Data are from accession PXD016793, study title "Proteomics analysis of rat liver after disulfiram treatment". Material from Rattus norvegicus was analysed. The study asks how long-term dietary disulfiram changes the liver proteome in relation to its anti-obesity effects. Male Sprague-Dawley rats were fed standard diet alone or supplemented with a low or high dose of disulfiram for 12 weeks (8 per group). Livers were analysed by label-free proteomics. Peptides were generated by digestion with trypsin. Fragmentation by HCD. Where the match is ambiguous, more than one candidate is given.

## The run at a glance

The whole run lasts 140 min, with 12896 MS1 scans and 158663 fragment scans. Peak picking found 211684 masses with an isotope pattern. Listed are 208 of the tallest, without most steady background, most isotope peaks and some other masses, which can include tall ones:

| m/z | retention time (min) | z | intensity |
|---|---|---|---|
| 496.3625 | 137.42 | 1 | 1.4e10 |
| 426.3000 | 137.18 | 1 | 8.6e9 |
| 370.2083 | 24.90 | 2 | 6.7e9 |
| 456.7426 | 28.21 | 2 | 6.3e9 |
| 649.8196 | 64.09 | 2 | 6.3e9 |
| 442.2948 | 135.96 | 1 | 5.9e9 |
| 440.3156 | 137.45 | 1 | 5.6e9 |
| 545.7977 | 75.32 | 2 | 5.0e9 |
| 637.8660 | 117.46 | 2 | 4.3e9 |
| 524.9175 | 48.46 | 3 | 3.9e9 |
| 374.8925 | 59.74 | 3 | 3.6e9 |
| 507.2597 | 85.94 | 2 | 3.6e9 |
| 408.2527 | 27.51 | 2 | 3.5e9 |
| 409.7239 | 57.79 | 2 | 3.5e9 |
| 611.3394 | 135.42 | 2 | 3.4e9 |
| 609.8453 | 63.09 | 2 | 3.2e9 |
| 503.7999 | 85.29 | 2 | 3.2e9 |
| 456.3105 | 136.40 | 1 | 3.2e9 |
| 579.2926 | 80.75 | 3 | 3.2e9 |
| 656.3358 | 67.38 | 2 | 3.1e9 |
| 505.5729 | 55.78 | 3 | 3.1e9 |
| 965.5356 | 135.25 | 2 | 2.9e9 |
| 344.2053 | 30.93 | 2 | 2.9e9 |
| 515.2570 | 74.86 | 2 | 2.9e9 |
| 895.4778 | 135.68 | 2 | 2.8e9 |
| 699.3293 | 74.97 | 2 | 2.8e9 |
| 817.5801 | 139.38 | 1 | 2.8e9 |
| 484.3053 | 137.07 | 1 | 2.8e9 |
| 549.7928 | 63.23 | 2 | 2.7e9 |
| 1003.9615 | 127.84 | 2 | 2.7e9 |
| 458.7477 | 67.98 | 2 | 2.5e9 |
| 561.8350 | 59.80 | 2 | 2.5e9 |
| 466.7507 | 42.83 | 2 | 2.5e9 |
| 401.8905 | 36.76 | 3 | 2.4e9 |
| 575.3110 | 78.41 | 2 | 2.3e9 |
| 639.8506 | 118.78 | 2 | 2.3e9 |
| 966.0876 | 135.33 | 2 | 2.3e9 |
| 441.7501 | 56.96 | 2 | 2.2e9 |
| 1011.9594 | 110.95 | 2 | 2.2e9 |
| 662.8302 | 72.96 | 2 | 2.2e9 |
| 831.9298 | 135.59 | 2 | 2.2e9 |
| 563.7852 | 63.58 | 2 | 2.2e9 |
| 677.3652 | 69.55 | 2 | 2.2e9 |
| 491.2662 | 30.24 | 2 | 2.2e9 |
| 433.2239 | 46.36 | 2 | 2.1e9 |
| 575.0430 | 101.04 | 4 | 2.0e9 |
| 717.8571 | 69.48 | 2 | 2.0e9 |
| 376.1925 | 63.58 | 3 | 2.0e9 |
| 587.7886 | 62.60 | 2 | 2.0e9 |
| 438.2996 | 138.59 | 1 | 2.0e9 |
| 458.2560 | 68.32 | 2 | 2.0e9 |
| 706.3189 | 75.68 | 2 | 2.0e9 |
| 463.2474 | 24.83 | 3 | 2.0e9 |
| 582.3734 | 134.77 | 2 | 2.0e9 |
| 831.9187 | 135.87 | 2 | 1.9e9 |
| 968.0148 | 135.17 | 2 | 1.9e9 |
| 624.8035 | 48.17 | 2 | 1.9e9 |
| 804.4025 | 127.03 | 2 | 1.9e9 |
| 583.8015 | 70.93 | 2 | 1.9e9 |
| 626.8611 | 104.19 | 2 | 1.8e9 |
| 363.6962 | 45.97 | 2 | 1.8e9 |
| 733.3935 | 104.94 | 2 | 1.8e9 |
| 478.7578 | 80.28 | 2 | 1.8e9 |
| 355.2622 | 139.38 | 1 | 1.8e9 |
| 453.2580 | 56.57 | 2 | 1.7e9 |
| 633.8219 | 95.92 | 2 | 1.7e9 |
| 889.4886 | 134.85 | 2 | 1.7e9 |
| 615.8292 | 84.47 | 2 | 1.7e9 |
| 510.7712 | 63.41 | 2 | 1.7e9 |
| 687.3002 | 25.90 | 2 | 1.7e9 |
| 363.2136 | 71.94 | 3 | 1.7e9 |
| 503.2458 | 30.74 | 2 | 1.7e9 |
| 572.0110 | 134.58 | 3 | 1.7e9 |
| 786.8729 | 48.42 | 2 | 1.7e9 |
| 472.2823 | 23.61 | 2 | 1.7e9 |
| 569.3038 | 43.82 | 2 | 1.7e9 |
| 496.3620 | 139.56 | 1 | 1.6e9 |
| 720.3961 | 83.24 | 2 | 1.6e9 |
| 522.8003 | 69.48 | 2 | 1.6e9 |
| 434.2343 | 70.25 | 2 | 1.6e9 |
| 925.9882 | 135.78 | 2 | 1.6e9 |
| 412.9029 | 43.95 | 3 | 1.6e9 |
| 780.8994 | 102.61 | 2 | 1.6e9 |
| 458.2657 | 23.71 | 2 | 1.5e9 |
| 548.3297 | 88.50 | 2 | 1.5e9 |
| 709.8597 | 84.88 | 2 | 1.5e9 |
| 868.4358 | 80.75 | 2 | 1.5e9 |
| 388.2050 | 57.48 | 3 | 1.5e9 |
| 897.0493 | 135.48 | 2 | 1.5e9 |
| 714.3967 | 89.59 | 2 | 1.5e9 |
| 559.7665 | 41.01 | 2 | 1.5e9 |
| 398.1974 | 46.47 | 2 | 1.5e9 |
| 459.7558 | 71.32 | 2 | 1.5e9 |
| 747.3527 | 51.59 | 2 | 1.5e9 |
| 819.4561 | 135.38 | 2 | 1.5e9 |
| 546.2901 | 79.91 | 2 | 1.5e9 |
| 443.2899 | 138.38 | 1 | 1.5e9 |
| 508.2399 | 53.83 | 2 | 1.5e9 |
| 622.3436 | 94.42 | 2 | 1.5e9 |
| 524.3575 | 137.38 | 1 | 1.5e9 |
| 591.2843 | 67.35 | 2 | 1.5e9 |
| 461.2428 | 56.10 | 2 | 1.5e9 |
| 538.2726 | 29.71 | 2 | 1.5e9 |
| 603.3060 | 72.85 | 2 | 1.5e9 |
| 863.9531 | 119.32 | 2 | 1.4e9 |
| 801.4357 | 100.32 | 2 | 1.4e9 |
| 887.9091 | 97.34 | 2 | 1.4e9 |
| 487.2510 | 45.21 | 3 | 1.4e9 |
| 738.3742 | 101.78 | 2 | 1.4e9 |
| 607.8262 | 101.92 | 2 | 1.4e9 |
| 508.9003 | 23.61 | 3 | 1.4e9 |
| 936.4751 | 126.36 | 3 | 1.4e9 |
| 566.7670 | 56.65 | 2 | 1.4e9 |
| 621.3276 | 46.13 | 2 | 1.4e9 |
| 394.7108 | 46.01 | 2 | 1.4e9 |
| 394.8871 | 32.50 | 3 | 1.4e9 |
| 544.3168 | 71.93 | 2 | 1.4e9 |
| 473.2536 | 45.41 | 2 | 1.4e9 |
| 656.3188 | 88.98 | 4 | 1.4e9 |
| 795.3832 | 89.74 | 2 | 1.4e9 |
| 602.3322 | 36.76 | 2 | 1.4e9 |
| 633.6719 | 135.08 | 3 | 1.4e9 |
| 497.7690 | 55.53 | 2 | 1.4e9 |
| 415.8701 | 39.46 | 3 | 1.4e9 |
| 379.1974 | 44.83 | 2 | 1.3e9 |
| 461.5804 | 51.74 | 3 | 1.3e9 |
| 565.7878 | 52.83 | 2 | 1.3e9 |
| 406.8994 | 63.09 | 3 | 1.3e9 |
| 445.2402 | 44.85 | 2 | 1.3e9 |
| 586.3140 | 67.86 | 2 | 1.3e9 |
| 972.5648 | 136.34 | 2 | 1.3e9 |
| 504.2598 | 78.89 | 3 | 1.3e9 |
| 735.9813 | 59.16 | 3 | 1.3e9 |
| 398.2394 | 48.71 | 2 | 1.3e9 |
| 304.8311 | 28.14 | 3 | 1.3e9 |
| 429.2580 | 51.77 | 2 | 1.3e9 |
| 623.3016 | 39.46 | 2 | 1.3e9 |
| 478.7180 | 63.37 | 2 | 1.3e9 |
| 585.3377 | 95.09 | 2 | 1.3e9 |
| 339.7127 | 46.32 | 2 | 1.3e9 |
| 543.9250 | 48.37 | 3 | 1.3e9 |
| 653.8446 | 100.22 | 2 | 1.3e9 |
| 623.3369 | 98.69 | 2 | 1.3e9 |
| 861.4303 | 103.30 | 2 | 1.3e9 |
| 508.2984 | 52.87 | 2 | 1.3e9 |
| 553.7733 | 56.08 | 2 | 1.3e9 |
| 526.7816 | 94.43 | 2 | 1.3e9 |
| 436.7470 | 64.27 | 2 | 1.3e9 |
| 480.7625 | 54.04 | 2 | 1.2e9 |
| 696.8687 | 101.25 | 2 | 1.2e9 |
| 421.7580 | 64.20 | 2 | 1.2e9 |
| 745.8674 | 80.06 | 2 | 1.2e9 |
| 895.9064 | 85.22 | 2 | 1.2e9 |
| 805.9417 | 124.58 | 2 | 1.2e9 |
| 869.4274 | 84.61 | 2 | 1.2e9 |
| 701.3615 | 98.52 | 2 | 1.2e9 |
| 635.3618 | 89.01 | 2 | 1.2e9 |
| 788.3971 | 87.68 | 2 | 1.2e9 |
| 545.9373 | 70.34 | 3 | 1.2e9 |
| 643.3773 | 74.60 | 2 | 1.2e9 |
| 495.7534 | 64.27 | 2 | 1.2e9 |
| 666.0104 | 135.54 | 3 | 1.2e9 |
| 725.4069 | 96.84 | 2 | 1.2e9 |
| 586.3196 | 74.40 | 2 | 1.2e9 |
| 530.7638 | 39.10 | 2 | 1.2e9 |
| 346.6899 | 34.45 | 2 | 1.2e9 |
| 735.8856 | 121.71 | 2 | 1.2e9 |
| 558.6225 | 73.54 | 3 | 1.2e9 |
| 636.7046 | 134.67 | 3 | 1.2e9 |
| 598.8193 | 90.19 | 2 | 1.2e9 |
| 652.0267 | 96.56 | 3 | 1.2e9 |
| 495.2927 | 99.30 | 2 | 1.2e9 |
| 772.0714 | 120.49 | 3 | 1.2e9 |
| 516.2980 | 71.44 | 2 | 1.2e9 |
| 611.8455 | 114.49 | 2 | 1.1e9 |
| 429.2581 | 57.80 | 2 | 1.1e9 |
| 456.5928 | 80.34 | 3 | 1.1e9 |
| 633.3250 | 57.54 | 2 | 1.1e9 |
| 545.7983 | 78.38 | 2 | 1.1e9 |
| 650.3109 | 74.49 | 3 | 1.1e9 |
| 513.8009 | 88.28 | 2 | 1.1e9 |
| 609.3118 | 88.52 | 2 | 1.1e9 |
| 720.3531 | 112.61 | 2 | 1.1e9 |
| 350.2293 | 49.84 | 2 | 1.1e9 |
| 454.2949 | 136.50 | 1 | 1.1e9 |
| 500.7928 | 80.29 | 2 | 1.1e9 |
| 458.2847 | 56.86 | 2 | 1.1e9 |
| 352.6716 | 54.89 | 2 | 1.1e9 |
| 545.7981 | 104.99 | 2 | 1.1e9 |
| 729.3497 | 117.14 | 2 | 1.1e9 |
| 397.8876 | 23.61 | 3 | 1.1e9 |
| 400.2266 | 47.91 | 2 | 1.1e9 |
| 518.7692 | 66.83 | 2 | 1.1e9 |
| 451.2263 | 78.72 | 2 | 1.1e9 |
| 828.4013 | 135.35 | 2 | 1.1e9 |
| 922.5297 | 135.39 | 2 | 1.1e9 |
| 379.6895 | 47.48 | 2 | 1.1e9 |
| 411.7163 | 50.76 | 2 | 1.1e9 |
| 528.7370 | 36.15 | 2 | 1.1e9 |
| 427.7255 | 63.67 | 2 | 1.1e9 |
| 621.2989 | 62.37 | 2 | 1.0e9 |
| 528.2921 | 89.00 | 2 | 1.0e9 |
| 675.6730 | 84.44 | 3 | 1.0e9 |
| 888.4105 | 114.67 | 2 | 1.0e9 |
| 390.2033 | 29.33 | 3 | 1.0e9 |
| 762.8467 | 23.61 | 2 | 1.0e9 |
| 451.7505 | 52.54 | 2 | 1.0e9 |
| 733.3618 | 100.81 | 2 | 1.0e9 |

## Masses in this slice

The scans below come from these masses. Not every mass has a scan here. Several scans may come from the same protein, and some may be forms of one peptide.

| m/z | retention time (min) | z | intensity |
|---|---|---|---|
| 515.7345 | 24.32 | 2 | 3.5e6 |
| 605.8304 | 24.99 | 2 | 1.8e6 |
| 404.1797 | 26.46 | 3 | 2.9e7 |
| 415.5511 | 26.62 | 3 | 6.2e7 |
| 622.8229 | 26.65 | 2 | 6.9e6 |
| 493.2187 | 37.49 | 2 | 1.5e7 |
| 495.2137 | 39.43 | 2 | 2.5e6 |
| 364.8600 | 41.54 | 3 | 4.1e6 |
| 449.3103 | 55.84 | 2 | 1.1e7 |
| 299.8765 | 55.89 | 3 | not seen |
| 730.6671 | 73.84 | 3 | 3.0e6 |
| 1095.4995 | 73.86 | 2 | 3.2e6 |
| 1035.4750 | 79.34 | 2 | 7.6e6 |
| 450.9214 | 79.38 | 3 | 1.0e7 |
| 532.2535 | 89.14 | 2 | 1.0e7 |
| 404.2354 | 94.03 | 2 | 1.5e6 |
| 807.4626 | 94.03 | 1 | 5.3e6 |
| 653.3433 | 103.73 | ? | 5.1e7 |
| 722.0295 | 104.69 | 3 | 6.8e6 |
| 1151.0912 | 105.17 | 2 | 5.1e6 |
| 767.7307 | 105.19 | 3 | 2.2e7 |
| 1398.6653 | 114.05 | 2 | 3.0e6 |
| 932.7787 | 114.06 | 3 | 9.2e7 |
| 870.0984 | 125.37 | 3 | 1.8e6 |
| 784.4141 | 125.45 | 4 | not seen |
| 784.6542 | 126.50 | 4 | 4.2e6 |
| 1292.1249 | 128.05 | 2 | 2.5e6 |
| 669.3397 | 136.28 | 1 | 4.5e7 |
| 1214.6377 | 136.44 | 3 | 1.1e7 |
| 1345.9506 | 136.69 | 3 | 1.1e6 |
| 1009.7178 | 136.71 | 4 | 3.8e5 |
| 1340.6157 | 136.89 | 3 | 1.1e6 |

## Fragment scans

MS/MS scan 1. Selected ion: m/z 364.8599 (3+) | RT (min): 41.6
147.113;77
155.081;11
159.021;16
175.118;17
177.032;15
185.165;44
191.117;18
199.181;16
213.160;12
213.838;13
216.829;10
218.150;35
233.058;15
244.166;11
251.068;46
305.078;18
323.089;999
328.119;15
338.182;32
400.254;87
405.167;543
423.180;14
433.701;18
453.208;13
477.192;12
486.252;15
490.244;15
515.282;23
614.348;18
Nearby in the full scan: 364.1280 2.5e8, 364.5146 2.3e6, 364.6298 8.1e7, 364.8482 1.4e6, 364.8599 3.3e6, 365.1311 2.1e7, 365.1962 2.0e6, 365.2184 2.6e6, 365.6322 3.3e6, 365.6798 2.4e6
Possible identities: no peptide assigned

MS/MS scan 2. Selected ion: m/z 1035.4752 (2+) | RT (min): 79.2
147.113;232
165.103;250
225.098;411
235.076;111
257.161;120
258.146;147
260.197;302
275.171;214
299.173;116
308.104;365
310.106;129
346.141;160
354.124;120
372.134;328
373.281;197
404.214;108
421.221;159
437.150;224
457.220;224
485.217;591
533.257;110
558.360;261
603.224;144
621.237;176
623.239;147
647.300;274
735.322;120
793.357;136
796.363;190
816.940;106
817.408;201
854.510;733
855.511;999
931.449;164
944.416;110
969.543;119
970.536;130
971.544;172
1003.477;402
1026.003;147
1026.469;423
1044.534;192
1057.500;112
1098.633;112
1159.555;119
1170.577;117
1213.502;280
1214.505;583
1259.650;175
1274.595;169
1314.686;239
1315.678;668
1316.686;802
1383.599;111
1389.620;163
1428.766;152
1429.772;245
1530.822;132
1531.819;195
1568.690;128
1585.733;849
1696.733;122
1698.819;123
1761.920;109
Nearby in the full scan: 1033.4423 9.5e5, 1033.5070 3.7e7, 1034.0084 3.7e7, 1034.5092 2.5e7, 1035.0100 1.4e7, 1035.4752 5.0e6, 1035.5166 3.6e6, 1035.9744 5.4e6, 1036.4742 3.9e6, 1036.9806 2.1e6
Possible identities:
1) HSM[+15.9949]LPVDDDINGLNEEQK (0.99)
Peak labels: 147.113 is y1, 275.171 is y2, 404.214 is y3, 533.257 is y4, 647.300 is y5, 817.408 is y7, 931.449 is y8, 1044.534 is y9, 1159.555 is y10, 1274.595 is y11, 1389.620 is y12, 1585.733 is y14, 1698.819 is y15, 225.098 is b2, 372.134 is b3, 485.217 is b4, 796.363 is b7, 257.161 is y2-H2O, 258.146 is y2-NH3, 354.124 is b3-H2O, 421.221 is b4-CH4SO, 457.220 is a4, 1003.477 is parent-CH4SO^2+, 1026.469 is parent-H2O^2+

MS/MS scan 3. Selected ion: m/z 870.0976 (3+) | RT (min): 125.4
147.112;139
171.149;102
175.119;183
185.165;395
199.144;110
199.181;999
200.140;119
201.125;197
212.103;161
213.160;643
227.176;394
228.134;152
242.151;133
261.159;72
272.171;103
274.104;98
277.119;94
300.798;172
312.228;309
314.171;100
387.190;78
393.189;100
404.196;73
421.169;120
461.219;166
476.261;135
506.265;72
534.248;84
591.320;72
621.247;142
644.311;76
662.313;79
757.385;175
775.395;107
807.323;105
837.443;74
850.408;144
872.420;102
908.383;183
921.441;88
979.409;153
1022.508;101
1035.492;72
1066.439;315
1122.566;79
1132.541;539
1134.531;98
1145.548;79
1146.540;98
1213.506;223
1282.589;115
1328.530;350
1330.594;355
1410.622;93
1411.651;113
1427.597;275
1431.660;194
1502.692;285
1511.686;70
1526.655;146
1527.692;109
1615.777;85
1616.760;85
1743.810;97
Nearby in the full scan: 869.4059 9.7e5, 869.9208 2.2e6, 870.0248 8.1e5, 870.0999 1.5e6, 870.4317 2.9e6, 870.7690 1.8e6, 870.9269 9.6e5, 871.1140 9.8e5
Possible identities:
1) LISGEFIGALAMSE[+57.0215]PNAGSDVVSMR (0.10)
2) LISGE[+57.0215]FIGALAMSEPNAGSDVVSMR (0.10)
3) LISGEFIGALAM[+57.0215]SEPNAGSDVVSMR (0.05)
Localization is not certain.
Peak labels for the leading candidate: 175.119 is y1, 393.189 is y3, 591.320 is y5, 850.408 is y8, 921.441 is y9, 461.219 is y9^2+, 1035.492 is y10, 1132.541 is y11, 227.176 is b2, 199.181 is a2, 242.151 is internal IGA, 274.104 is internal SGE, 314.171 is internal DVV, 387.190 is internal ISGE, 421.169 is internal SGEF

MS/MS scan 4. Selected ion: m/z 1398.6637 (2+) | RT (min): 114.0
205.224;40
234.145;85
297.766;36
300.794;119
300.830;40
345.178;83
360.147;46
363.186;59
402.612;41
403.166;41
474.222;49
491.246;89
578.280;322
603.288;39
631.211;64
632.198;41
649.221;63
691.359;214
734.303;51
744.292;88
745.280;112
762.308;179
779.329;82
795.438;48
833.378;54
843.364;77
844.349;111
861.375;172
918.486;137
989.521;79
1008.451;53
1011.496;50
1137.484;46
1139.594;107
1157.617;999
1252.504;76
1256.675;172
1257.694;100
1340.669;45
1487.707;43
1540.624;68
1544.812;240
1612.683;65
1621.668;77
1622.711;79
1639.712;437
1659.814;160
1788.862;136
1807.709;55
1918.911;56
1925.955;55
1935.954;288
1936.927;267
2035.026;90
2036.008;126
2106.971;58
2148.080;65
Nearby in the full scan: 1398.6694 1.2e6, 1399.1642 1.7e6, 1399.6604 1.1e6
Possible identities:
1) GSNTC[+57.0215]ELVFEDC[+57.0215]KVPAANILSQESK (0.99)
Peak labels: 234.145 is y2, 363.186 is y3, 491.246 is y4, 578.280 is y5, 691.359 is y6, 918.486 is y8, 989.521 is y9, 1157.617 is y11, 1256.675 is y12, 1544.812 is y14, 1659.814 is y15, 1788.862 is y16, 1935.954 is y17, 2035.026 is y18, 2148.080 is y19, 360.147 is b4, 649.221 is b6, 762.308 is b7, 861.375 is b8, 1008.451 is b9, 1137.484 is b10, 1252.504 is b11, 1540.624 is b13, 1639.712 is b14, 345.178 is y3-H2O, 474.222 is y4-NH3, 1139.594 is y11-H2O, 1918.911 is y17-NH3, 631.211 is b6-H2O, 632.198 is b6-NH3, 744.292 is b7-H2O, 745.280 is b7-NH3, 843.364 is b8-H2O, 844.349 is b8-NH3, 1621.668 is b14-H2O, 1622.711 is b14-NH3, 833.378 is a8, 403.166 is internal C[+57.0215]EL

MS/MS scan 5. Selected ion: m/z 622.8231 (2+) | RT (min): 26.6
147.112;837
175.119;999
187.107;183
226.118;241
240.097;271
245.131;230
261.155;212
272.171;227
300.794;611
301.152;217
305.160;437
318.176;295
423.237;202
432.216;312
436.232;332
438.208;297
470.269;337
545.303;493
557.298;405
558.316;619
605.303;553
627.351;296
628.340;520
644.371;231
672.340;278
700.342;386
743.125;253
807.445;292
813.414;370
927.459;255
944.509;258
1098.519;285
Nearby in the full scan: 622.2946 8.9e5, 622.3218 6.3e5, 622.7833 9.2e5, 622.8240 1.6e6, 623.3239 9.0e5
Possible identities:
1) KGDHYVLNGNK (0.99)
Peak labels: 147.112 is y1, 261.155 is y2, 318.176 is y3, 432.216 is y4, 545.303 is y5, 644.371 is y6, 807.445 is y7, 944.509 is y8, 301.152 is b3, 438.208 is b4, 700.342 is b6, 813.414 is b7, 927.459 is b8, 1098.519 is b10, 627.351 is y6-NH3, 672.340 is a6

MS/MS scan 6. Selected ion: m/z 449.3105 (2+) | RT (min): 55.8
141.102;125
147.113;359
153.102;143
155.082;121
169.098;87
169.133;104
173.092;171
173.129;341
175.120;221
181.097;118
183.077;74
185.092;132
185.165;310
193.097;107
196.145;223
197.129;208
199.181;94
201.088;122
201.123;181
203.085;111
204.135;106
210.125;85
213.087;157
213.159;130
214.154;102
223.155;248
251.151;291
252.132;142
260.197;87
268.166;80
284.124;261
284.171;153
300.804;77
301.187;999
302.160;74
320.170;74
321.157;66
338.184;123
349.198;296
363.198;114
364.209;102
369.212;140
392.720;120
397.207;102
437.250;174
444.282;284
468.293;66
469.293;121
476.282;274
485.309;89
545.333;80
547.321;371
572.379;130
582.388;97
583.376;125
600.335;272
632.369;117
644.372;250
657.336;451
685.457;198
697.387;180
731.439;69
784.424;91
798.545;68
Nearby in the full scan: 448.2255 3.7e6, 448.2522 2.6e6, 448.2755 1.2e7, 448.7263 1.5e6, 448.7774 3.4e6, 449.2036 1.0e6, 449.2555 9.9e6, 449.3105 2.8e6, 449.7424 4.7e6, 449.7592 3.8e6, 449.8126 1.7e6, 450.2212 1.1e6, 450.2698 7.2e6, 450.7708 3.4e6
Possible identities:
1) VLIKPSIK (0.90)
Peak labels: 147.113 is y1, 260.197 is y2, 444.282 is y4, 572.379 is y5, 685.457 is y6, 798.545 is y7, 213.159 is b2, 185.165 is a2
Looks chimeric with: LSPDAIPGK/2 at m/z 449.26, with 201.123 is b2, 204.135 is y2, 301.187 is y3, 485.309 is y5, 600.335 is y6, 697.387 is y7, 784.424 is y8

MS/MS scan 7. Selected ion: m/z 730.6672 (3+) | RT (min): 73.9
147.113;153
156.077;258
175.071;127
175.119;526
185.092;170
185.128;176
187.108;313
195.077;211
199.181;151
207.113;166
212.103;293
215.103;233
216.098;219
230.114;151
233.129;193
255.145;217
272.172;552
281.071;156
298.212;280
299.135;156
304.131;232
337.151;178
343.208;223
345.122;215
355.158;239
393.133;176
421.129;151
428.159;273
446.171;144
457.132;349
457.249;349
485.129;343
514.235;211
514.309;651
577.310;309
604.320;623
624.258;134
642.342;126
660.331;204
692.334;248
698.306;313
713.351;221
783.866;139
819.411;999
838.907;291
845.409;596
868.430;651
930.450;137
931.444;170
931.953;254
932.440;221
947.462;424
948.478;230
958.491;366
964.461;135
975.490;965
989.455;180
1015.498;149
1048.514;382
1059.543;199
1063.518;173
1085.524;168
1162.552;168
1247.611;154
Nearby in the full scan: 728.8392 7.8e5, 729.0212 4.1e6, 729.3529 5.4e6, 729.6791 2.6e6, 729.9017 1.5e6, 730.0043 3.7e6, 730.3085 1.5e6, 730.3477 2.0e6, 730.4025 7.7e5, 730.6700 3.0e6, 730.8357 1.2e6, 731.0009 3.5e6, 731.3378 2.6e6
Possible identities:
1) SSFSNTPNSGYTQSQFNAPR (0.99)
Peak labels: 175.119 is y1, 272.172 is y2, 343.208 is y3, 457.249 is y4, 604.320 is y5, 819.411 is y7, 947.462 is y8, 1048.514 is y9, 783.866 is y14^2+, 175.071 is b2, 624.258 is b6, 255.145 is y2-NH3, 930.450 is y8-NH3, 304.131 is b3-H2O, 299.135 is internal PNS

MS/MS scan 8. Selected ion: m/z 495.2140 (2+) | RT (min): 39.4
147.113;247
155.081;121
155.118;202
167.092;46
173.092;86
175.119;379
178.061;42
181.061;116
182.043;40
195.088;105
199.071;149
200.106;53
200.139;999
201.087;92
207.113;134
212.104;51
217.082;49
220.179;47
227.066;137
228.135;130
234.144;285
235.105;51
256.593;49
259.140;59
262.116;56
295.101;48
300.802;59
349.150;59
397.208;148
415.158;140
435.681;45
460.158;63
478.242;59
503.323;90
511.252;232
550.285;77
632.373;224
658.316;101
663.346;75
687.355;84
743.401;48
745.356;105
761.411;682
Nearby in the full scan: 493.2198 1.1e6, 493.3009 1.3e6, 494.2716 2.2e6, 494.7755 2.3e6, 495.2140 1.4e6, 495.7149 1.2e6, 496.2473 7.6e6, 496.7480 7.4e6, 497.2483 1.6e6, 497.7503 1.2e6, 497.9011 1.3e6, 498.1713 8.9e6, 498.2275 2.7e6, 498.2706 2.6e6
Possible identities:
1) EDSFNYSK (0.99)
Peak labels: 147.113 is y1, 234.144 is y2, 397.208 is y3, 511.252 is y4, 658.316 is y5, 745.356 is y6, 227.066 is b2-H2O, 217.082 is a2, 349.150 is internal SFN

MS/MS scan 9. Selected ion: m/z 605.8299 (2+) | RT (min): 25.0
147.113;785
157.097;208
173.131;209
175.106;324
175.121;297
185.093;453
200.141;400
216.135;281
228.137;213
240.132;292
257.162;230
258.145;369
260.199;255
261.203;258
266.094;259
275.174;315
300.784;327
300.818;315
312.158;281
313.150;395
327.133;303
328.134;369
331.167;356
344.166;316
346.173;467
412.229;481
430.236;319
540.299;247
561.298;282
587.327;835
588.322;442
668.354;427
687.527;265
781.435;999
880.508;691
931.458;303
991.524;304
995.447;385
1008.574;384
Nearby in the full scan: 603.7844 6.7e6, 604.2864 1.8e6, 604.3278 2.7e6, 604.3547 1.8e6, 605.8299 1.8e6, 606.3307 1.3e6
Possible identities:
1) TTQVIQQHQK (0.99)
Peak labels: 147.113 is y1, 275.174 is y2, 412.229 is y3, 540.299 is y4, 668.354 is y5, 781.435 is y6, 880.508 is y7, 1008.574 is y8, 331.167 is b3, 430.236 is b4, 257.162 is y2-H2O, 258.145 is y2-NH3, 991.524 is y8-NH3, 185.093 is b2-H2O, 313.150 is b3-H2O, 175.106 is a2, 200.141 is internal QV-CO, 228.137 is internal QV

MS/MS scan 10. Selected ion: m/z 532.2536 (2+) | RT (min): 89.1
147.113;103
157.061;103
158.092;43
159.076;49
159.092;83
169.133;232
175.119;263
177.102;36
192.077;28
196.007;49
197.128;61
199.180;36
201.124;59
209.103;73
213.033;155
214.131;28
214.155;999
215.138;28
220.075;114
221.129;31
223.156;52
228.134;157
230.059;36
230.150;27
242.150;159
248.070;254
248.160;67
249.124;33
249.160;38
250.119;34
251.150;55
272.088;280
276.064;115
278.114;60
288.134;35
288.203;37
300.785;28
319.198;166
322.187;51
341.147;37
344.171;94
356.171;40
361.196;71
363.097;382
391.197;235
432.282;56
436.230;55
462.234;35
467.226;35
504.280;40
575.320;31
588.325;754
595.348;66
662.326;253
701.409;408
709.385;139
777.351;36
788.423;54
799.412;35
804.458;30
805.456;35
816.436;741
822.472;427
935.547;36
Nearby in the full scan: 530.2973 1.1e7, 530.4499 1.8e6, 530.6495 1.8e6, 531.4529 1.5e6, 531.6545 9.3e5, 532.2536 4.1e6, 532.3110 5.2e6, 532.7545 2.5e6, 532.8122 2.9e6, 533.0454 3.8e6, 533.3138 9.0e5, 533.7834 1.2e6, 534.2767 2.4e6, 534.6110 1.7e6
Possible identities:
1) SC[+57.0215]DLGGLWR (0.99)
Peak labels: 175.119 is y1, 361.196 is y2, 588.325 is y5, 701.409 is y6, 816.436 is y7, 248.070 is b2, 363.097 is b3, 158.092 is y1-NH3, 344.171 is y2-NH3, 799.412 is y7-NH3, 230.059 is b2-H2O, 220.075 is a2, 228.134 is internal LGG, 159.092 is imm. W

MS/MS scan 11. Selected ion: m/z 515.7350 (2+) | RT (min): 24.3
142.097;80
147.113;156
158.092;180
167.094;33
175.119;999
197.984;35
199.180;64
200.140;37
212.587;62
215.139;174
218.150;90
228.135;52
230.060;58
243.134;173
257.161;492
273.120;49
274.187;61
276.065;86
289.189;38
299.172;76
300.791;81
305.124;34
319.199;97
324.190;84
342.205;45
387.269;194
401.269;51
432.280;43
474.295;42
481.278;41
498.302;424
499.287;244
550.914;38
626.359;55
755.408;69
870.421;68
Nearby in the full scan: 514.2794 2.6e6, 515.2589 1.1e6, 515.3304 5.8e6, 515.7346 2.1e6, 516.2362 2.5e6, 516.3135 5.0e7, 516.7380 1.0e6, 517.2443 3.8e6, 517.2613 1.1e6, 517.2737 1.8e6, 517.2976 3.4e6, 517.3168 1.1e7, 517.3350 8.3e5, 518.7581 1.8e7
Possible identities:
1) C[+57.0215]DEGHITAK (0.90)
Peak labels: 147.113 is y1, 218.150 is y2, 319.199 is y3, 432.280 is y4, 626.359 is y6, 755.408 is y7, 870.421 is y8, 276.065 is b2, 200.140 is y2-H2O

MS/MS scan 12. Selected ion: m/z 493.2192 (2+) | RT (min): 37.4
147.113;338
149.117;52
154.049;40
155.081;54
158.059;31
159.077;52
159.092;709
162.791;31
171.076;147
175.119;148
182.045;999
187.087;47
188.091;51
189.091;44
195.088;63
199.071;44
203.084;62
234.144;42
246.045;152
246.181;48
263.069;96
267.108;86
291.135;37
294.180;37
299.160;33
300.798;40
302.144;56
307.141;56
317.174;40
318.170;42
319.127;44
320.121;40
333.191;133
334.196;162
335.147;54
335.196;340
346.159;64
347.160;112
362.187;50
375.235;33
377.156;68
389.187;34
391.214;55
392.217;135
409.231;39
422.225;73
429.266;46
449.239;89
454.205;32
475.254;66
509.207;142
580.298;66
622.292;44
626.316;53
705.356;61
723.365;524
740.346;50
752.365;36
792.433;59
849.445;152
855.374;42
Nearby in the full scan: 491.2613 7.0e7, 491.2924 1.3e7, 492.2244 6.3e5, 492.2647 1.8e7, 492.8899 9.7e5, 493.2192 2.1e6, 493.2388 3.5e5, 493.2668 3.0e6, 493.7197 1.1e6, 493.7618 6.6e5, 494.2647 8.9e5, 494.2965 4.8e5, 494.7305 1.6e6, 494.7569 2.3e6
Possible identities:
1) DM[+15.9949]PGFSTSK (0.99)
Peak labels: 147.113 is y1, 234.144 is y2, 335.196 is y3, 422.225 is y4, 626.316 is y6, 723.365 is y7, 362.187 is y7^2+, 263.069 is b2, 318.170 is y3-NH3, 705.356 is y7-H2O, 199.071 is b2-CH4SO

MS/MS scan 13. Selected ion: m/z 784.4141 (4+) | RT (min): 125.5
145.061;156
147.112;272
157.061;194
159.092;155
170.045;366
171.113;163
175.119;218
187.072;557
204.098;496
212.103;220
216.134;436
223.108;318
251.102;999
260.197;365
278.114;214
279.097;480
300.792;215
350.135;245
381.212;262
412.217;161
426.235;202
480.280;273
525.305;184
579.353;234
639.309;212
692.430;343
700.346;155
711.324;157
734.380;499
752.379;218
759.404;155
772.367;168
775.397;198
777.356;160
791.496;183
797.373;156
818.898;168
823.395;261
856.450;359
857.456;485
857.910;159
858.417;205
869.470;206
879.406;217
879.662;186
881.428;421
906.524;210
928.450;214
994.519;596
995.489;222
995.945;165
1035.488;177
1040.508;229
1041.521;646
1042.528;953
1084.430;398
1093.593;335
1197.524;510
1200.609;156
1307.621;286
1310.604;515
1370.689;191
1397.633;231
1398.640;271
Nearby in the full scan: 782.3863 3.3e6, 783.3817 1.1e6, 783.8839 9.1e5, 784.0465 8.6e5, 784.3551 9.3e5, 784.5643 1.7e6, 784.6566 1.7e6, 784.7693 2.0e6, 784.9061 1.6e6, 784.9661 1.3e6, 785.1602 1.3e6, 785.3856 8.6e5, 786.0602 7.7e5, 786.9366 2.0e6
Possible identities:
1) KGDHYVLN[+0.9840]GNKFWITNGPDADVLVVYAK (0.45)
2) KGDHYVLNGNKFWITNGPDADVLVVYAK via the M+1 peak (0.35)
3) KGDHYVLNGNKFWITN[+0.9840]GPDADVLVVYAK (0.05)
Either deamidation, or the instrument picked a heavier isotope.
Peak labels for the leading candidate: 147.112 is y1, 381.212 is y3, 480.280 is y4, 579.353 is y5, 692.430 is y6, 791.496 is y7, 906.524 is y8, 752.379 is y27^4+, 700.346 is b6, 928.450 is b8, 772.367 is b13-NH3^2+, 159.092 is imm. W

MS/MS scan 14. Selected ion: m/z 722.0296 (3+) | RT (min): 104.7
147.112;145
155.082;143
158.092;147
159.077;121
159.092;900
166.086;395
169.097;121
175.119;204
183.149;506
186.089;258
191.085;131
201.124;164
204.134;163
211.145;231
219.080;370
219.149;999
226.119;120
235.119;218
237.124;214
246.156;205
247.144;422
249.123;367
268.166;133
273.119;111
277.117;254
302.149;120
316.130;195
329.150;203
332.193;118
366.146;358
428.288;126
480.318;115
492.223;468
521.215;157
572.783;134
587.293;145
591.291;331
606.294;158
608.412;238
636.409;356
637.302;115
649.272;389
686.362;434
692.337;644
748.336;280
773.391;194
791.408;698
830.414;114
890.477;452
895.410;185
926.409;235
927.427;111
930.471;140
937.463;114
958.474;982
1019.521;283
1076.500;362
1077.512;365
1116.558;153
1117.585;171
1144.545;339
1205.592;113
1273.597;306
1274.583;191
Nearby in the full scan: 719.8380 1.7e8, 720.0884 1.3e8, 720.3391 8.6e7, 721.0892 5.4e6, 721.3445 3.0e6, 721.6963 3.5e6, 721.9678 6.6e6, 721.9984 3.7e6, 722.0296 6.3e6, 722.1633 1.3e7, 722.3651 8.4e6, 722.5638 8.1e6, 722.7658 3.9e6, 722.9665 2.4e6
Possible identities:
1) RPDFAVSGQWEVVTVC[+57.0215]QGK via the M+1 peak (0.99)
Peak labels: 147.112 is y1, 204.134 is y2, 332.193 is y3, 492.223 is y4, 591.291 is y5, 692.337 is y6, 791.408 is y7, 890.477 is y8, 1019.521 is y9, 1205.592 is y10, 587.293 is b5, 686.362 is b6, 773.391 is b7, 830.414 is b8, 958.474 is b9, 1144.545 is b10, 572.783 is b10^2+, 1273.597 is b11, 637.302 is b11^2+, 1116.558 is a10, 158.092 is internal GQ-CO, 186.089 is internal GQ, 201.124 is internal VT, 273.119 is internal SGQ, 316.130 is internal WE, 159.092 is imm. W

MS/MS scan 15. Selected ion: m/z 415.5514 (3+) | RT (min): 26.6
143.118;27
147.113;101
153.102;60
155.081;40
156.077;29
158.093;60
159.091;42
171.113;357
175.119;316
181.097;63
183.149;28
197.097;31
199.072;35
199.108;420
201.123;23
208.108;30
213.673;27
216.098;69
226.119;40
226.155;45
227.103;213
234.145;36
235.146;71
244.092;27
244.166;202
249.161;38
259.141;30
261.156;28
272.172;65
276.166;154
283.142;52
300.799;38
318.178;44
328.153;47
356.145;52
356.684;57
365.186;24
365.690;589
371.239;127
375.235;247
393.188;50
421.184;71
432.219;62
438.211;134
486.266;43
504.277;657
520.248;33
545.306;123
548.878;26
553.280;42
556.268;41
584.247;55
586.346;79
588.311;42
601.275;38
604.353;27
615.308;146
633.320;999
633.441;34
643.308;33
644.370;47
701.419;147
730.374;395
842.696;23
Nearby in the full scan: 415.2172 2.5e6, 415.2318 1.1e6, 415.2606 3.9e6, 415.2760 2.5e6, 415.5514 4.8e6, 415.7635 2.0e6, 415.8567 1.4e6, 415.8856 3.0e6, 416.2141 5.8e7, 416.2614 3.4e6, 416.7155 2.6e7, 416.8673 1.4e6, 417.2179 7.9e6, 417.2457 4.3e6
The same neutral mass as scan 5, in a different charge state and at about the same time. Shared peaks include that scan's b4, y1, y2, y3, y4, y5 and y6.
Possible identities:
1) KGDHYVLNGNK (0.90)
Peak labels: 147.113 is y1, 261.156 is y2, 318.178 is y3, 432.219 is y4, 545.306 is y5, 644.370 is y6, 438.211 is b4, 601.275 is b5, 283.142 is b3-H2O, 421.184 is b4-NH3, 584.247 is b5-NH3
Looks chimeric with: TPEEVTR/2 at m/z 416.21, with 175.119 is y1, 199.108 is b2, 276.166 is y2, 328.153 is b3, 375.235 is y3, 504.277 is y4, 633.320 is y5, 730.374 is y6

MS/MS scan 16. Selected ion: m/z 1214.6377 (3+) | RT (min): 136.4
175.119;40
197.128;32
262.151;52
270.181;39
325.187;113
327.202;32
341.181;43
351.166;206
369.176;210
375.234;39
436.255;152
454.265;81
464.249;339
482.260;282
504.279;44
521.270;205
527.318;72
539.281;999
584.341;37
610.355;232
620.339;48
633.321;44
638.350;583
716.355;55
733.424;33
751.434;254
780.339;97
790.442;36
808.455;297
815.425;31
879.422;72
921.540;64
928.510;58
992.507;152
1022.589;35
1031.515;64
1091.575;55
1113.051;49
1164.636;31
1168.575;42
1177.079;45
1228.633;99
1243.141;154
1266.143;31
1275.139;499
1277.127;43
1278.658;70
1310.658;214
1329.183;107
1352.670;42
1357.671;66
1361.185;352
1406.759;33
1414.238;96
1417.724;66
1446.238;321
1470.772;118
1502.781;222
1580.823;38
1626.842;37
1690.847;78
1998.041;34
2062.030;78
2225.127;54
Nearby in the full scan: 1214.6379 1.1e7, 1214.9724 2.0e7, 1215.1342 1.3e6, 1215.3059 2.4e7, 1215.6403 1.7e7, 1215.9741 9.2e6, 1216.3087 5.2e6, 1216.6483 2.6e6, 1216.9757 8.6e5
Possible identities:
1) [-17.0265]-QLGSLGVLGITAPVQYGGSGLGYLEHVLVM[+15.9949]EEISR (0.99)
Peak labels: 175.119 is y1, 262.151 is y2, 375.234 is y3, 504.279 is y4, 633.321 is y5, 879.422 is y7, 992.507 is y8, 1091.575 is y9, 1228.633 is y10, 1357.671 is y11, 1470.772 is y12, 1690.847 is y14, 2062.030 is y19, 1031.515 is y19^2+, 1113.051 is y20^2+, 1177.079 is y21^2+, 1275.139 is y23^2+, 1310.658 is y24^2+, 1361.185 is y25^2+, 1417.724 is y26^2+, 1446.238 is y27^2+, 1502.781 is y28^2+, 1580.823 is y30^2+, 369.176 is b4, 482.260 is b5, 539.281 is b6, 638.350 is b7, 751.434 is b8, 808.455 is b9, 921.540 is b10, 1022.589 is b11, 716.355 is y6-CH4SO, 815.425 is y7-CH4SO, 928.510 is y8-CH4SO, 1164.636 is y10-CH4SO, 1406.759 is y12-CH4SO, 1626.842 is y14-CH4SO, 1998.041 is y19-CH4SO, 1168.575 is y21-NH3^2+, 1243.141 is y23-CH4SO^2+, 1266.143 is y23-H2O^2+, 1278.658 is y24-CH4SO^2+, 1329.183 is y25-CH4SO^2+, 1352.670 is y25-NH3^2+, 1414.238 is y27-CH4SO^2+, 351.166 is b4-H2O, 464.249 is b5-H2O, 521.270 is b6-H2O, 620.339 is b7-H2O, 733.424 is b8-H2O, 790.442 is b9-H2O, 197.128 is a2, 341.181 is a4, 454.265 is a5, 610.355 is a7, 270.181 is internal LGV, 325.187 is internal PVQ, 327.202 is internal GVLG

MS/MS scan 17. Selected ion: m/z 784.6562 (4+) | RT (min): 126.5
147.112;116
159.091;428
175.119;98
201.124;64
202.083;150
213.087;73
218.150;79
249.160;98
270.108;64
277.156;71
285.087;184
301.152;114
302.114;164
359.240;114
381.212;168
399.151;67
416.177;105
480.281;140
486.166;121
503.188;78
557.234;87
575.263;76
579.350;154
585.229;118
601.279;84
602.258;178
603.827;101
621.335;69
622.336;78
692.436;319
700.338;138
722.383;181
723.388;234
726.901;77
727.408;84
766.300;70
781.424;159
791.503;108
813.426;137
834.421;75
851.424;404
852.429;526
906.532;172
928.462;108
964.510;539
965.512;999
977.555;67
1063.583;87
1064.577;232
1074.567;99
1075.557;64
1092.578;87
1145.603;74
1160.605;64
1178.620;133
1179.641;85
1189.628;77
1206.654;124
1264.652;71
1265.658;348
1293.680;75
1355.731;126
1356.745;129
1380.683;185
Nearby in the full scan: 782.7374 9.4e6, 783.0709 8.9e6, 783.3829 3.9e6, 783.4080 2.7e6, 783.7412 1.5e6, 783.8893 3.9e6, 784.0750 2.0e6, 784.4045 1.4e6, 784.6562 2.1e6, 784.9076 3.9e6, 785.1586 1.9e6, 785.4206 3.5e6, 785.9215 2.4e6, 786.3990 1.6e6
Possible identities:
1) KGDHYVLN[+0.9840]GNKFWITNGPDADVLVVYAK via the M+1 peak (0.60)
2) KGDHYVLNGNKFWITN[+0.9840]GPDADVLVVYAK via the M+1 peak (0.20)
Peak labels for the leading candidate: 147.112 is y1, 218.150 is y2, 381.212 is y3, 480.281 is y4, 579.350 is y5, 692.436 is y6, 791.503 is y7, 906.532 is y8, 977.555 is y9, 1092.578 is y10, 1189.628 is y11, 1075.557 is y19^2+, 301.152 is b3, 601.279 is b5, 700.338 is b6, 813.426 is b7, 928.462 is b8, 201.124 is y2-NH3, 1074.567 is y10-H2O, 722.383 is y14-H2O^2+, 270.108 is internal GPD, 399.151 is internal PDAD, 159.091 is imm. W

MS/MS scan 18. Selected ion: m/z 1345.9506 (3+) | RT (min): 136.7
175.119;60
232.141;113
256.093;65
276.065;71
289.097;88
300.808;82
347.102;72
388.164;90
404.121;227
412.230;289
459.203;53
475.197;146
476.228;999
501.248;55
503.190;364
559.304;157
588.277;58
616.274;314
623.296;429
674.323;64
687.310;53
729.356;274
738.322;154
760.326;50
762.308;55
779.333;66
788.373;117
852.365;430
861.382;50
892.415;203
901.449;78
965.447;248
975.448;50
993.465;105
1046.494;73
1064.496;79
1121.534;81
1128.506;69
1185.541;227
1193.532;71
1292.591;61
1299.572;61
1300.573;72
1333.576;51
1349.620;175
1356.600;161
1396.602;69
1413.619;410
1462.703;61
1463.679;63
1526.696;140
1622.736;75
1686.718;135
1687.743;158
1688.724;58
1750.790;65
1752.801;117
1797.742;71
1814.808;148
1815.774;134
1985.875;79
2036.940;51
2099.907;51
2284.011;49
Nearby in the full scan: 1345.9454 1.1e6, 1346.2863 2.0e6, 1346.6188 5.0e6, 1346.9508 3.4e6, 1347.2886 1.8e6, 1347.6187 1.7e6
Possible identities:
1) DC[+57.0215]AGVILYTAEC[+57.0215]ATQVALDGIQC[+57.0215]LGGNGYINDFPM[+15.9949]GR (0.99)
Peak labels: 175.119 is y1, 232.141 is y2, 476.228 is y4, 623.296 is y5, 738.322 is y6, 852.365 is y7, 965.447 is y8, 1128.506 is y9, 1185.541 is y10, 1299.572 is y11, 1356.600 is y12, 1413.619 is y13, 1526.696 is y14, 1686.718 is y15, 1814.808 is y16, 2099.907 is y19, 2284.011 is y21, 276.065 is b2, 347.102 is b3, 404.121 is b4, 503.190 is b5, 616.274 is b6, 729.356 is b7, 892.415 is b8, 993.465 is b9, 1064.496 is b10, 1193.532 is b11, 1752.801 is b16, 412.230 is y4-CH4SO, 459.203 is y4-NH3, 674.323 is y6-CH4SO, 901.449 is y8-CH4SO, 1121.534 is y10-CH4SO, 1292.591 is y12-CH4SO, 1349.620 is y13-CH4SO, 1396.602 is y13-NH3, 1462.703 is y14-CH4SO, 1622.736 is y15-CH4SO, 1750.790 is y16-CH4SO, 1797.742 is y16-NH3, 975.448 is b9-H2O, 1046.494 is b10-H2O, 475.197 is a5, 588.277 is a6, 289.097 is internal QC[+57.0215], 388.164 is internal C[+57.0215]AGV, 1300.573 is y11 isotope

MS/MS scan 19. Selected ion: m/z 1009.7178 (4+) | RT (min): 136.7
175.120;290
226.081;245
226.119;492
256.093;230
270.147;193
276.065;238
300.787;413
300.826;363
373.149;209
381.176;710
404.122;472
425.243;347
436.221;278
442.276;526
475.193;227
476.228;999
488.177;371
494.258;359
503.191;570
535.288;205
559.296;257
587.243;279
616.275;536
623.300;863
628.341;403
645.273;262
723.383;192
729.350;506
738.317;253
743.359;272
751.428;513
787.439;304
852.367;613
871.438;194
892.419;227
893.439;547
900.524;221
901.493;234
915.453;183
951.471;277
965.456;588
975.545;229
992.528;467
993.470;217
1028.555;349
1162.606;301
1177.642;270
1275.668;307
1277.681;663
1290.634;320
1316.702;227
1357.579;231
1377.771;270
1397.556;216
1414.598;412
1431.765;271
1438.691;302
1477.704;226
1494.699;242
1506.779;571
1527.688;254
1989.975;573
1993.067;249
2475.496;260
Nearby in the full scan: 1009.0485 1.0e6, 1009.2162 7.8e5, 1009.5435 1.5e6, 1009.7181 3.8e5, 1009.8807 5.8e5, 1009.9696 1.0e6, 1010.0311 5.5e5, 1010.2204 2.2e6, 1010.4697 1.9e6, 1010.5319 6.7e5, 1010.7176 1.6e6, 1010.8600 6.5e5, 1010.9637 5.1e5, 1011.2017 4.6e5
The same neutral mass as scan 18, in a different charge state and at about the same time. Shared peaks include that scan's b8, b9, y1, y4, y5, y6, y7 and y8.
Possible identities:
1) DC[+57.0215]AGVILYTAEC[+57.0215]ATQVALDGIQC[+57.0215]LGGNGYINDFPM[+15.9949]GR (0.90)
Peak labels: 175.120 is y1, 476.228 is y4, 623.300 is y5, 738.317 is y6, 852.367 is y7, 965.456 is y8, 276.065 is b2, 404.122 is b4, 503.191 is b5, 616.275 is b6, 729.350 is b7, 892.419 is b8, 993.470 is b9, 559.296 is y5-CH4SO, 475.193 is a5

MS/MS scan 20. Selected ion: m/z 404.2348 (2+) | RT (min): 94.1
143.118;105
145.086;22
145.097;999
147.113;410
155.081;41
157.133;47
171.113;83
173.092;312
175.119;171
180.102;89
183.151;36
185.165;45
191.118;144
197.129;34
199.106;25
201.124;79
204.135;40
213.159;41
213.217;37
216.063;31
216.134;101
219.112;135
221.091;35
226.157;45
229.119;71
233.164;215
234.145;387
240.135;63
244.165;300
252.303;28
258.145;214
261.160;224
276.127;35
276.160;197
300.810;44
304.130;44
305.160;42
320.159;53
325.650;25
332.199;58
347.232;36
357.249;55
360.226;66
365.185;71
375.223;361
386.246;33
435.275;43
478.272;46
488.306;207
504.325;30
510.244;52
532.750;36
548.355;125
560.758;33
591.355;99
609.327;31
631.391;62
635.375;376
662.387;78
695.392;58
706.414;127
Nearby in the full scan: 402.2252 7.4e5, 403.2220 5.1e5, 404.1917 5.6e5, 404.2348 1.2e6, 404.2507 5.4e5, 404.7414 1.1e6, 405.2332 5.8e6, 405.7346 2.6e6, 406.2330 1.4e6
Possible identities:
1) TAFIVEK (0.99)
Peak labels: 147.113 is y1, 276.160 is y2, 375.223 is y3, 488.306 is y4, 635.375 is y5, 706.414 is y6, 173.092 is b2, 320.159 is b3, 258.145 is y2-H2O, 155.081 is b2-H2O, 145.097 is a2, 185.165 is internal IV-CO, 191.118 is internal AF-CO, 201.124 is internal VE-CO, 213.159 is internal IV, 219.112 is internal AF, 229.119 is internal VE, 233.164 is internal FI-CO, 261.160 is internal FI, 332.199 is internal AFI, 360.226 is internal FIV

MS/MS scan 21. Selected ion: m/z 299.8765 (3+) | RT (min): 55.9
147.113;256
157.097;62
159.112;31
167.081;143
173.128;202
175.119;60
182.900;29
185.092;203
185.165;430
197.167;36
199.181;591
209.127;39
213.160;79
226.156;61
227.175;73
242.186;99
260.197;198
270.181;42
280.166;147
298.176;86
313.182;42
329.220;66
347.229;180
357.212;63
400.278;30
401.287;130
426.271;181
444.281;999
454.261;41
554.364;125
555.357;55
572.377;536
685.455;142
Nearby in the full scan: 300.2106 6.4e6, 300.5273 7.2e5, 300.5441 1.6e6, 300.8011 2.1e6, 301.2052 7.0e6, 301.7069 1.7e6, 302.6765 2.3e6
The same neutral mass as scan 6, at another charge and at about the same time. The peaks in common include scan 6's b2, y1, y2, y4, y5 and y6.
Possible identities:
1) VLIKPSIK (0.99)
Peak labels: 147.113 is y1, 260.197 is y2, 347.229 is y3, 444.281 is y4, 572.377 is y5, 685.455 is y6, 213.160 is b2, 242.186 is y2-H2O, 329.220 is y3-H2O, 426.271 is y4-H2O, 554.364 is y5-H2O, 185.165 is a2, 157.097 is internal PS-CO, 167.081 is internal PS-H2O, 185.092 is internal PS, 199.181 is internal LI-CO, 226.156 is internal KP, 227.175 is internal LI, 280.166 is internal PSI-H2O, 298.176 is internal PSI

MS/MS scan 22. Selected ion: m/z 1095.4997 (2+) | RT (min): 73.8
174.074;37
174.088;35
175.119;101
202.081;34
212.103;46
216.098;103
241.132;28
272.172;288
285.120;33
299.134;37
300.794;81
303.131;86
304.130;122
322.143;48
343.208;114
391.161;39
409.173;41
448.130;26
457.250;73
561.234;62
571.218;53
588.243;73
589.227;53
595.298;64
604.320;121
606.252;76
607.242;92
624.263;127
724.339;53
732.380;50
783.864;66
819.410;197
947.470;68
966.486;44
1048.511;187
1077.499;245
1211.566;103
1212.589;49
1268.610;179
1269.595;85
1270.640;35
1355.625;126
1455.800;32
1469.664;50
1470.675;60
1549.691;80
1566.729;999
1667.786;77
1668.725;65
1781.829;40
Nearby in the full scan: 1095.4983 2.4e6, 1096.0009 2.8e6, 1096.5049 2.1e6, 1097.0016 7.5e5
Same neutral mass as scan 7, at another charge and at about the same time. The peaks in common include that scan's y2, y3, y4, y5, y7, y8, y9 and y14^2+.
Possible identities:
1) SSFSNTPNSGYTQSQFNAPR (0.99)
Peak labels: 175.119 is y1, 272.172 is y2, 343.208 is y3, 457.250 is y4, 604.320 is y5, 732.380 is y6, 819.410 is y7, 947.470 is y8, 1048.511 is y9, 1211.566 is y10, 1268.610 is y11, 1355.625 is y12, 1469.664 is y13, 1566.729 is y14, 783.864 is y14^2+, 1667.786 is y15, 1781.829 is y16, 322.143 is b3, 409.173 is b4, 624.263 is b6, 1549.691 is y14-NH3, 304.130 is b3-H2O, 391.161 is b4-H2O, 606.252 is b6-H2O, 607.242 is b6-NH3, 174.088 is internal SN-CO, 202.081 is internal SN, 212.103 is internal PN, 216.098 is internal NT, 285.120 is internal SNT-H2O, 299.134 is internal PNS, 303.131 is internal SNT, 1470.675 is y13 isotope

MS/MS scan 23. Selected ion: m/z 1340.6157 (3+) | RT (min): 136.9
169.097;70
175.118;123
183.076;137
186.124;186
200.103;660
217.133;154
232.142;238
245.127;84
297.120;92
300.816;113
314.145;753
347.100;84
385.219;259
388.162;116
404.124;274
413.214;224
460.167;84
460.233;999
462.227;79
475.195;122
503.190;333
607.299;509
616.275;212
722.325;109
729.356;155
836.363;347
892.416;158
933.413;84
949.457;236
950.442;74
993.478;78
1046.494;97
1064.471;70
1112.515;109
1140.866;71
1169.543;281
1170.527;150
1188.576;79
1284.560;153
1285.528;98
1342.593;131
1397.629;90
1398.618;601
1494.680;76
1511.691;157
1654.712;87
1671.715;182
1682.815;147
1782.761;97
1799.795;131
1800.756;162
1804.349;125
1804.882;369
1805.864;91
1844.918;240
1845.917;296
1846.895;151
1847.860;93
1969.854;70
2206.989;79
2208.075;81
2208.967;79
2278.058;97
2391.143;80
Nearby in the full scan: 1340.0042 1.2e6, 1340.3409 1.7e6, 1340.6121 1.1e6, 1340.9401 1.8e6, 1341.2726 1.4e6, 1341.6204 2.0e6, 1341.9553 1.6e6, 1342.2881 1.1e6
Relative to scan 18, this peptide measures about 16.00 Da lighter. Shared peaks include scan 18's b4, b5, b6, b7, b8, b9, y1 and y2. Moved by the same mass: scan 18's y4 to 460.233, y5 to 607.299, y6 to 722.325, y7 to 836.363, y8 to 949.457.
Possible identities:
1) DC[+57.0215]AGVILYTAEC[+57.0215]ATQVALDGIQC[+57.0215]LGGNGYINDFPMGR (0.90)
Peak labels: 175.118 is y1, 232.142 is y2, 460.233 is y4, 607.299 is y5, 722.325 is y6, 836.363 is y7, 949.457 is y8, 1112.515 is y9, 1169.543 is y10, 1397.629 is y13, 347.100 is b3, 404.124 is b4, 503.190 is b5, 616.275 is b6, 729.356 is b7, 892.416 is b8, 993.478 is b9, 1046.494 is b10-H2O, 475.195 is a5, 388.162 is internal C[+57.0215]AGV

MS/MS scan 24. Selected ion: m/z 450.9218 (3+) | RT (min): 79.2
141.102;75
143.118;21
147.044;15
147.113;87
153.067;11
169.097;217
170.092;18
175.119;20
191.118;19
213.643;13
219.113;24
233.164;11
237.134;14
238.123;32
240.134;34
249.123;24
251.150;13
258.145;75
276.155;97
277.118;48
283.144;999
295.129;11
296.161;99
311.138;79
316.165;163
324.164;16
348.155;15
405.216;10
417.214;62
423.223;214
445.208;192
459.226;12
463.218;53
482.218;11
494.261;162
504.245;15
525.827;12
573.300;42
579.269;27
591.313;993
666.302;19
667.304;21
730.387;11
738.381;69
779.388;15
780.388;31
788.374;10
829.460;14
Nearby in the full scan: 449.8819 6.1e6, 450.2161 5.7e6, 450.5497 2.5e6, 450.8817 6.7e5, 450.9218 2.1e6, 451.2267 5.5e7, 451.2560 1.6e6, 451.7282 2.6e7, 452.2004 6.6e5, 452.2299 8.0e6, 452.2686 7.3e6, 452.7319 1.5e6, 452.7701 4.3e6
Possible identities: unassigned

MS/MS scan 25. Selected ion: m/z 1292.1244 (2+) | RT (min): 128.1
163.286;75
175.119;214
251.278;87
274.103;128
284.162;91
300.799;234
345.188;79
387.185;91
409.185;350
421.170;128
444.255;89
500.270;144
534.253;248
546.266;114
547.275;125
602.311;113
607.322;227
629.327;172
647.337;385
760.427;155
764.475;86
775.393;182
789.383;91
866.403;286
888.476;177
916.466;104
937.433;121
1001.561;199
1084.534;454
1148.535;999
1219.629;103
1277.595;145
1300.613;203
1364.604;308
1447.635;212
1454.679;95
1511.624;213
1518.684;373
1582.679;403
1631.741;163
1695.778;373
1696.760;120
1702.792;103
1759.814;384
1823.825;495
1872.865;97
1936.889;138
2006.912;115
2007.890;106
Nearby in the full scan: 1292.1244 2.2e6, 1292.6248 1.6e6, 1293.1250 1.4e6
Possible identities:
1) LISGEFIGALAM[+15.9949]SEPNAGSDVVSM[+15.9949]R (0.99)
Peak labels: 175.119 is y1, 409.185 is y3, 607.322 is y5, 866.403 is y8, 937.433 is y9, 1148.535 is y11, 1277.595 is y12, 1364.604 is y13, 1511.624 is y14, 1582.679 is y15, 1695.778 is y16, 1823.825 is y18, 1936.889 is y19, 500.270 is b5, 647.337 is b6, 760.427 is b7, 888.476 is b9, 1001.561 is b10, 1219.629 is b12, 345.188 is y3-CH4SO, 444.255 is y4-CH4SO, 1084.534 is y11-CH4SO, 1300.613 is y13-CH4SO, 1447.635 is y14-CH4SO, 1518.684 is y15-CH4SO, 1702.792 is y17-CH4SO, 1759.814 is y18-CH4SO, 629.327 is b6-H2O, 274.103 is internal SGE, 387.185 is internal ISGE, 421.170 is internal SGEF

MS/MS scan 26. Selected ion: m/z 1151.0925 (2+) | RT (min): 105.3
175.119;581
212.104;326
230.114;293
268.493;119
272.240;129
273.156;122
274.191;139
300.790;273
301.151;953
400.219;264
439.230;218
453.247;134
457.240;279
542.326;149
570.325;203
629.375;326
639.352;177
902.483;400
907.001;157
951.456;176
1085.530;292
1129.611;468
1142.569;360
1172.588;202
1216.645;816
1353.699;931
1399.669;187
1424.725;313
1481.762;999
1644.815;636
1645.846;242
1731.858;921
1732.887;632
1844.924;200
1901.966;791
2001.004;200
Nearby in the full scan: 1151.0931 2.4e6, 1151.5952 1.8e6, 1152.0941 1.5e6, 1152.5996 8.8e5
Possible identities:
1) ASAAVGLSYGAHSNLC[+57.0215]INQIVR (0.99)
Peak labels: 175.119 is y1, 274.191 is y2, 629.375 is y5, 902.483 is y7, 1129.611 is y9, 1216.645 is y10, 1353.699 is y11, 1424.725 is y12, 1481.762 is y13, 1644.815 is y14, 1731.858 is y15, 1844.924 is y16, 1901.966 is y17, 2001.004 is y18, 230.114 is b3, 301.151 is b4, 400.219 is b5, 457.240 is b6, 570.325 is b7, 1085.530 is b12, 1172.588 is b13, 1399.669 is b15, 212.104 is b3-H2O, 439.230 is b6-H2O, 639.352 is b8-H2O, 273.156 is a4, 542.326 is a7, 1142.569 is parent-NH3^2+

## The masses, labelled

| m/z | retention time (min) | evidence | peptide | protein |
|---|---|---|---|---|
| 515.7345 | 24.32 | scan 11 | C[+57.0215]DEGHITAK | Ivd |
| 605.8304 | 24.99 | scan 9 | TTQVIQQHQK | Galns |
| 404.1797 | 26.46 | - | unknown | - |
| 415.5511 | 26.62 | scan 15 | KGDHYVLNGNK | Ivd |
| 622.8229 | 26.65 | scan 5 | KGDHYVLNGNK | Ivd |
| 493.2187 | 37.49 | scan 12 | DM[+15.9949]PGFSTSK | Ivd |
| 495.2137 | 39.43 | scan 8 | EDSFNYSK | Tjp2 |
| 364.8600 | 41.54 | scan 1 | unknown | - |
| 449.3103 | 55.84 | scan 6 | VLIKPSIK | Fmo1 |
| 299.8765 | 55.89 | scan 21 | VLIKPSIK | Fmo1 |
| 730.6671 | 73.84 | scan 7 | SSFSNTPNSGYTQSQFNAPR | Caprin1 |
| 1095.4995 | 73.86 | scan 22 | SSFSNTPNSGYTQSQFNAPR | Caprin1 |
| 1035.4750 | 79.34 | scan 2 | HSM[+15.9949]LPVDDDINGLNEEQK | Ivd |
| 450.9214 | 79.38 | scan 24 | unknown | - |
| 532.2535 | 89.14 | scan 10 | SC[+57.0215]DLGGLWR | Fmo1 |
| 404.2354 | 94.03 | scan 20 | TAFIVEK | Ivd |
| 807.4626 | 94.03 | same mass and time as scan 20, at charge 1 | TAFIVEK | Ivd |
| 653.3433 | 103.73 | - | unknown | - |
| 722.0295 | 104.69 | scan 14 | RPDFAVSGQWEVVTVC[+57.0215]QGK via the M+1 peak | Fmo1 |
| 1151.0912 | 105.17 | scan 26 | ASAAVGLSYGAHSNLC[+57.0215]INQIVR | Ivd |
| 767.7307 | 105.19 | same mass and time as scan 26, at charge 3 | ASAAVGLSYGAHSNLC[+57.0215]INQIVR | Ivd |
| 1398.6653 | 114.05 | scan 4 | GSNTC[+57.0215]ELVFEDC[+57.0215]KVPAANILSQESK | Ivd |
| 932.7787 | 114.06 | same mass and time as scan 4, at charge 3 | GSNTC[+57.0215]ELVFEDC[+57.0215]KVPAANILSQESK | Ivd |
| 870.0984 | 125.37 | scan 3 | LISGEFIGALAMSE[+57.0215]PNAGSDVVSMR (only a guess) | Ivd, if the peptide is right |
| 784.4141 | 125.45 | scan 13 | KGDHYVLN[+0.9840]GNKFWITNGPDADVLVVYAK (uncertain) | Ivd |
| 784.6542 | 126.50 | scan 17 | KGDHYVLN[+0.9840]GNKFWITNGPDADVLVVYAK via the M+1 peak (uncertain) | Ivd |
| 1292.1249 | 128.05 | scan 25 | LISGEFIGALAM[+15.9949]SEPNAGSDVVSM[+15.9949]R | Ivd |
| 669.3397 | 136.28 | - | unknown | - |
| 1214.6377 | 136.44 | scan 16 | [-17.0265]-QLGSLGVLGITAPVQYGGSGLGYLEHVLVM[+15.9949]EEISR | Ivd |
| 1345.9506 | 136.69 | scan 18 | DC[+57.0215]AGVILYTAEC[+57.0215]ATQVALDGIQC[+57.0215]LGGNGYINDFPM[+15.9949]GR | Ivd |
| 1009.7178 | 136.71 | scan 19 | DC[+57.0215]AGVILYTAEC[+57.0215]ATQVALDGIQC[+57.0215]LGGNGYINDFPM[+15.9949]GR | Ivd |
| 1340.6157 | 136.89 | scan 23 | DC[+57.0215]AGVILYTAEC[+57.0215]ATQVALDGIQC[+57.0215]LGGNGYINDFPMGR | Ivd |

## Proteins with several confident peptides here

- Scans 2, 4, 5, 11, 12, 13, 15, 16, 17, 18, 19, 20, 23, 25 and 26: 11 peptides of Isovaleryl-CoA dehydrogenase, mitochondrial (Ivd, P12007). These scans cover residues 31-48, 84-140, 154-178, 184-211, 224-239, 248-272 and 348-393 of its 424 residues. Scan 3 may belong here too.
- Scans 6, 10, 14 and 21: 3 peptides of Flavin-containing monooxygenase 1 (Fmo1, P36365). These scans cover residues 34-42, 116-134 and 297-304 of its 532 residues.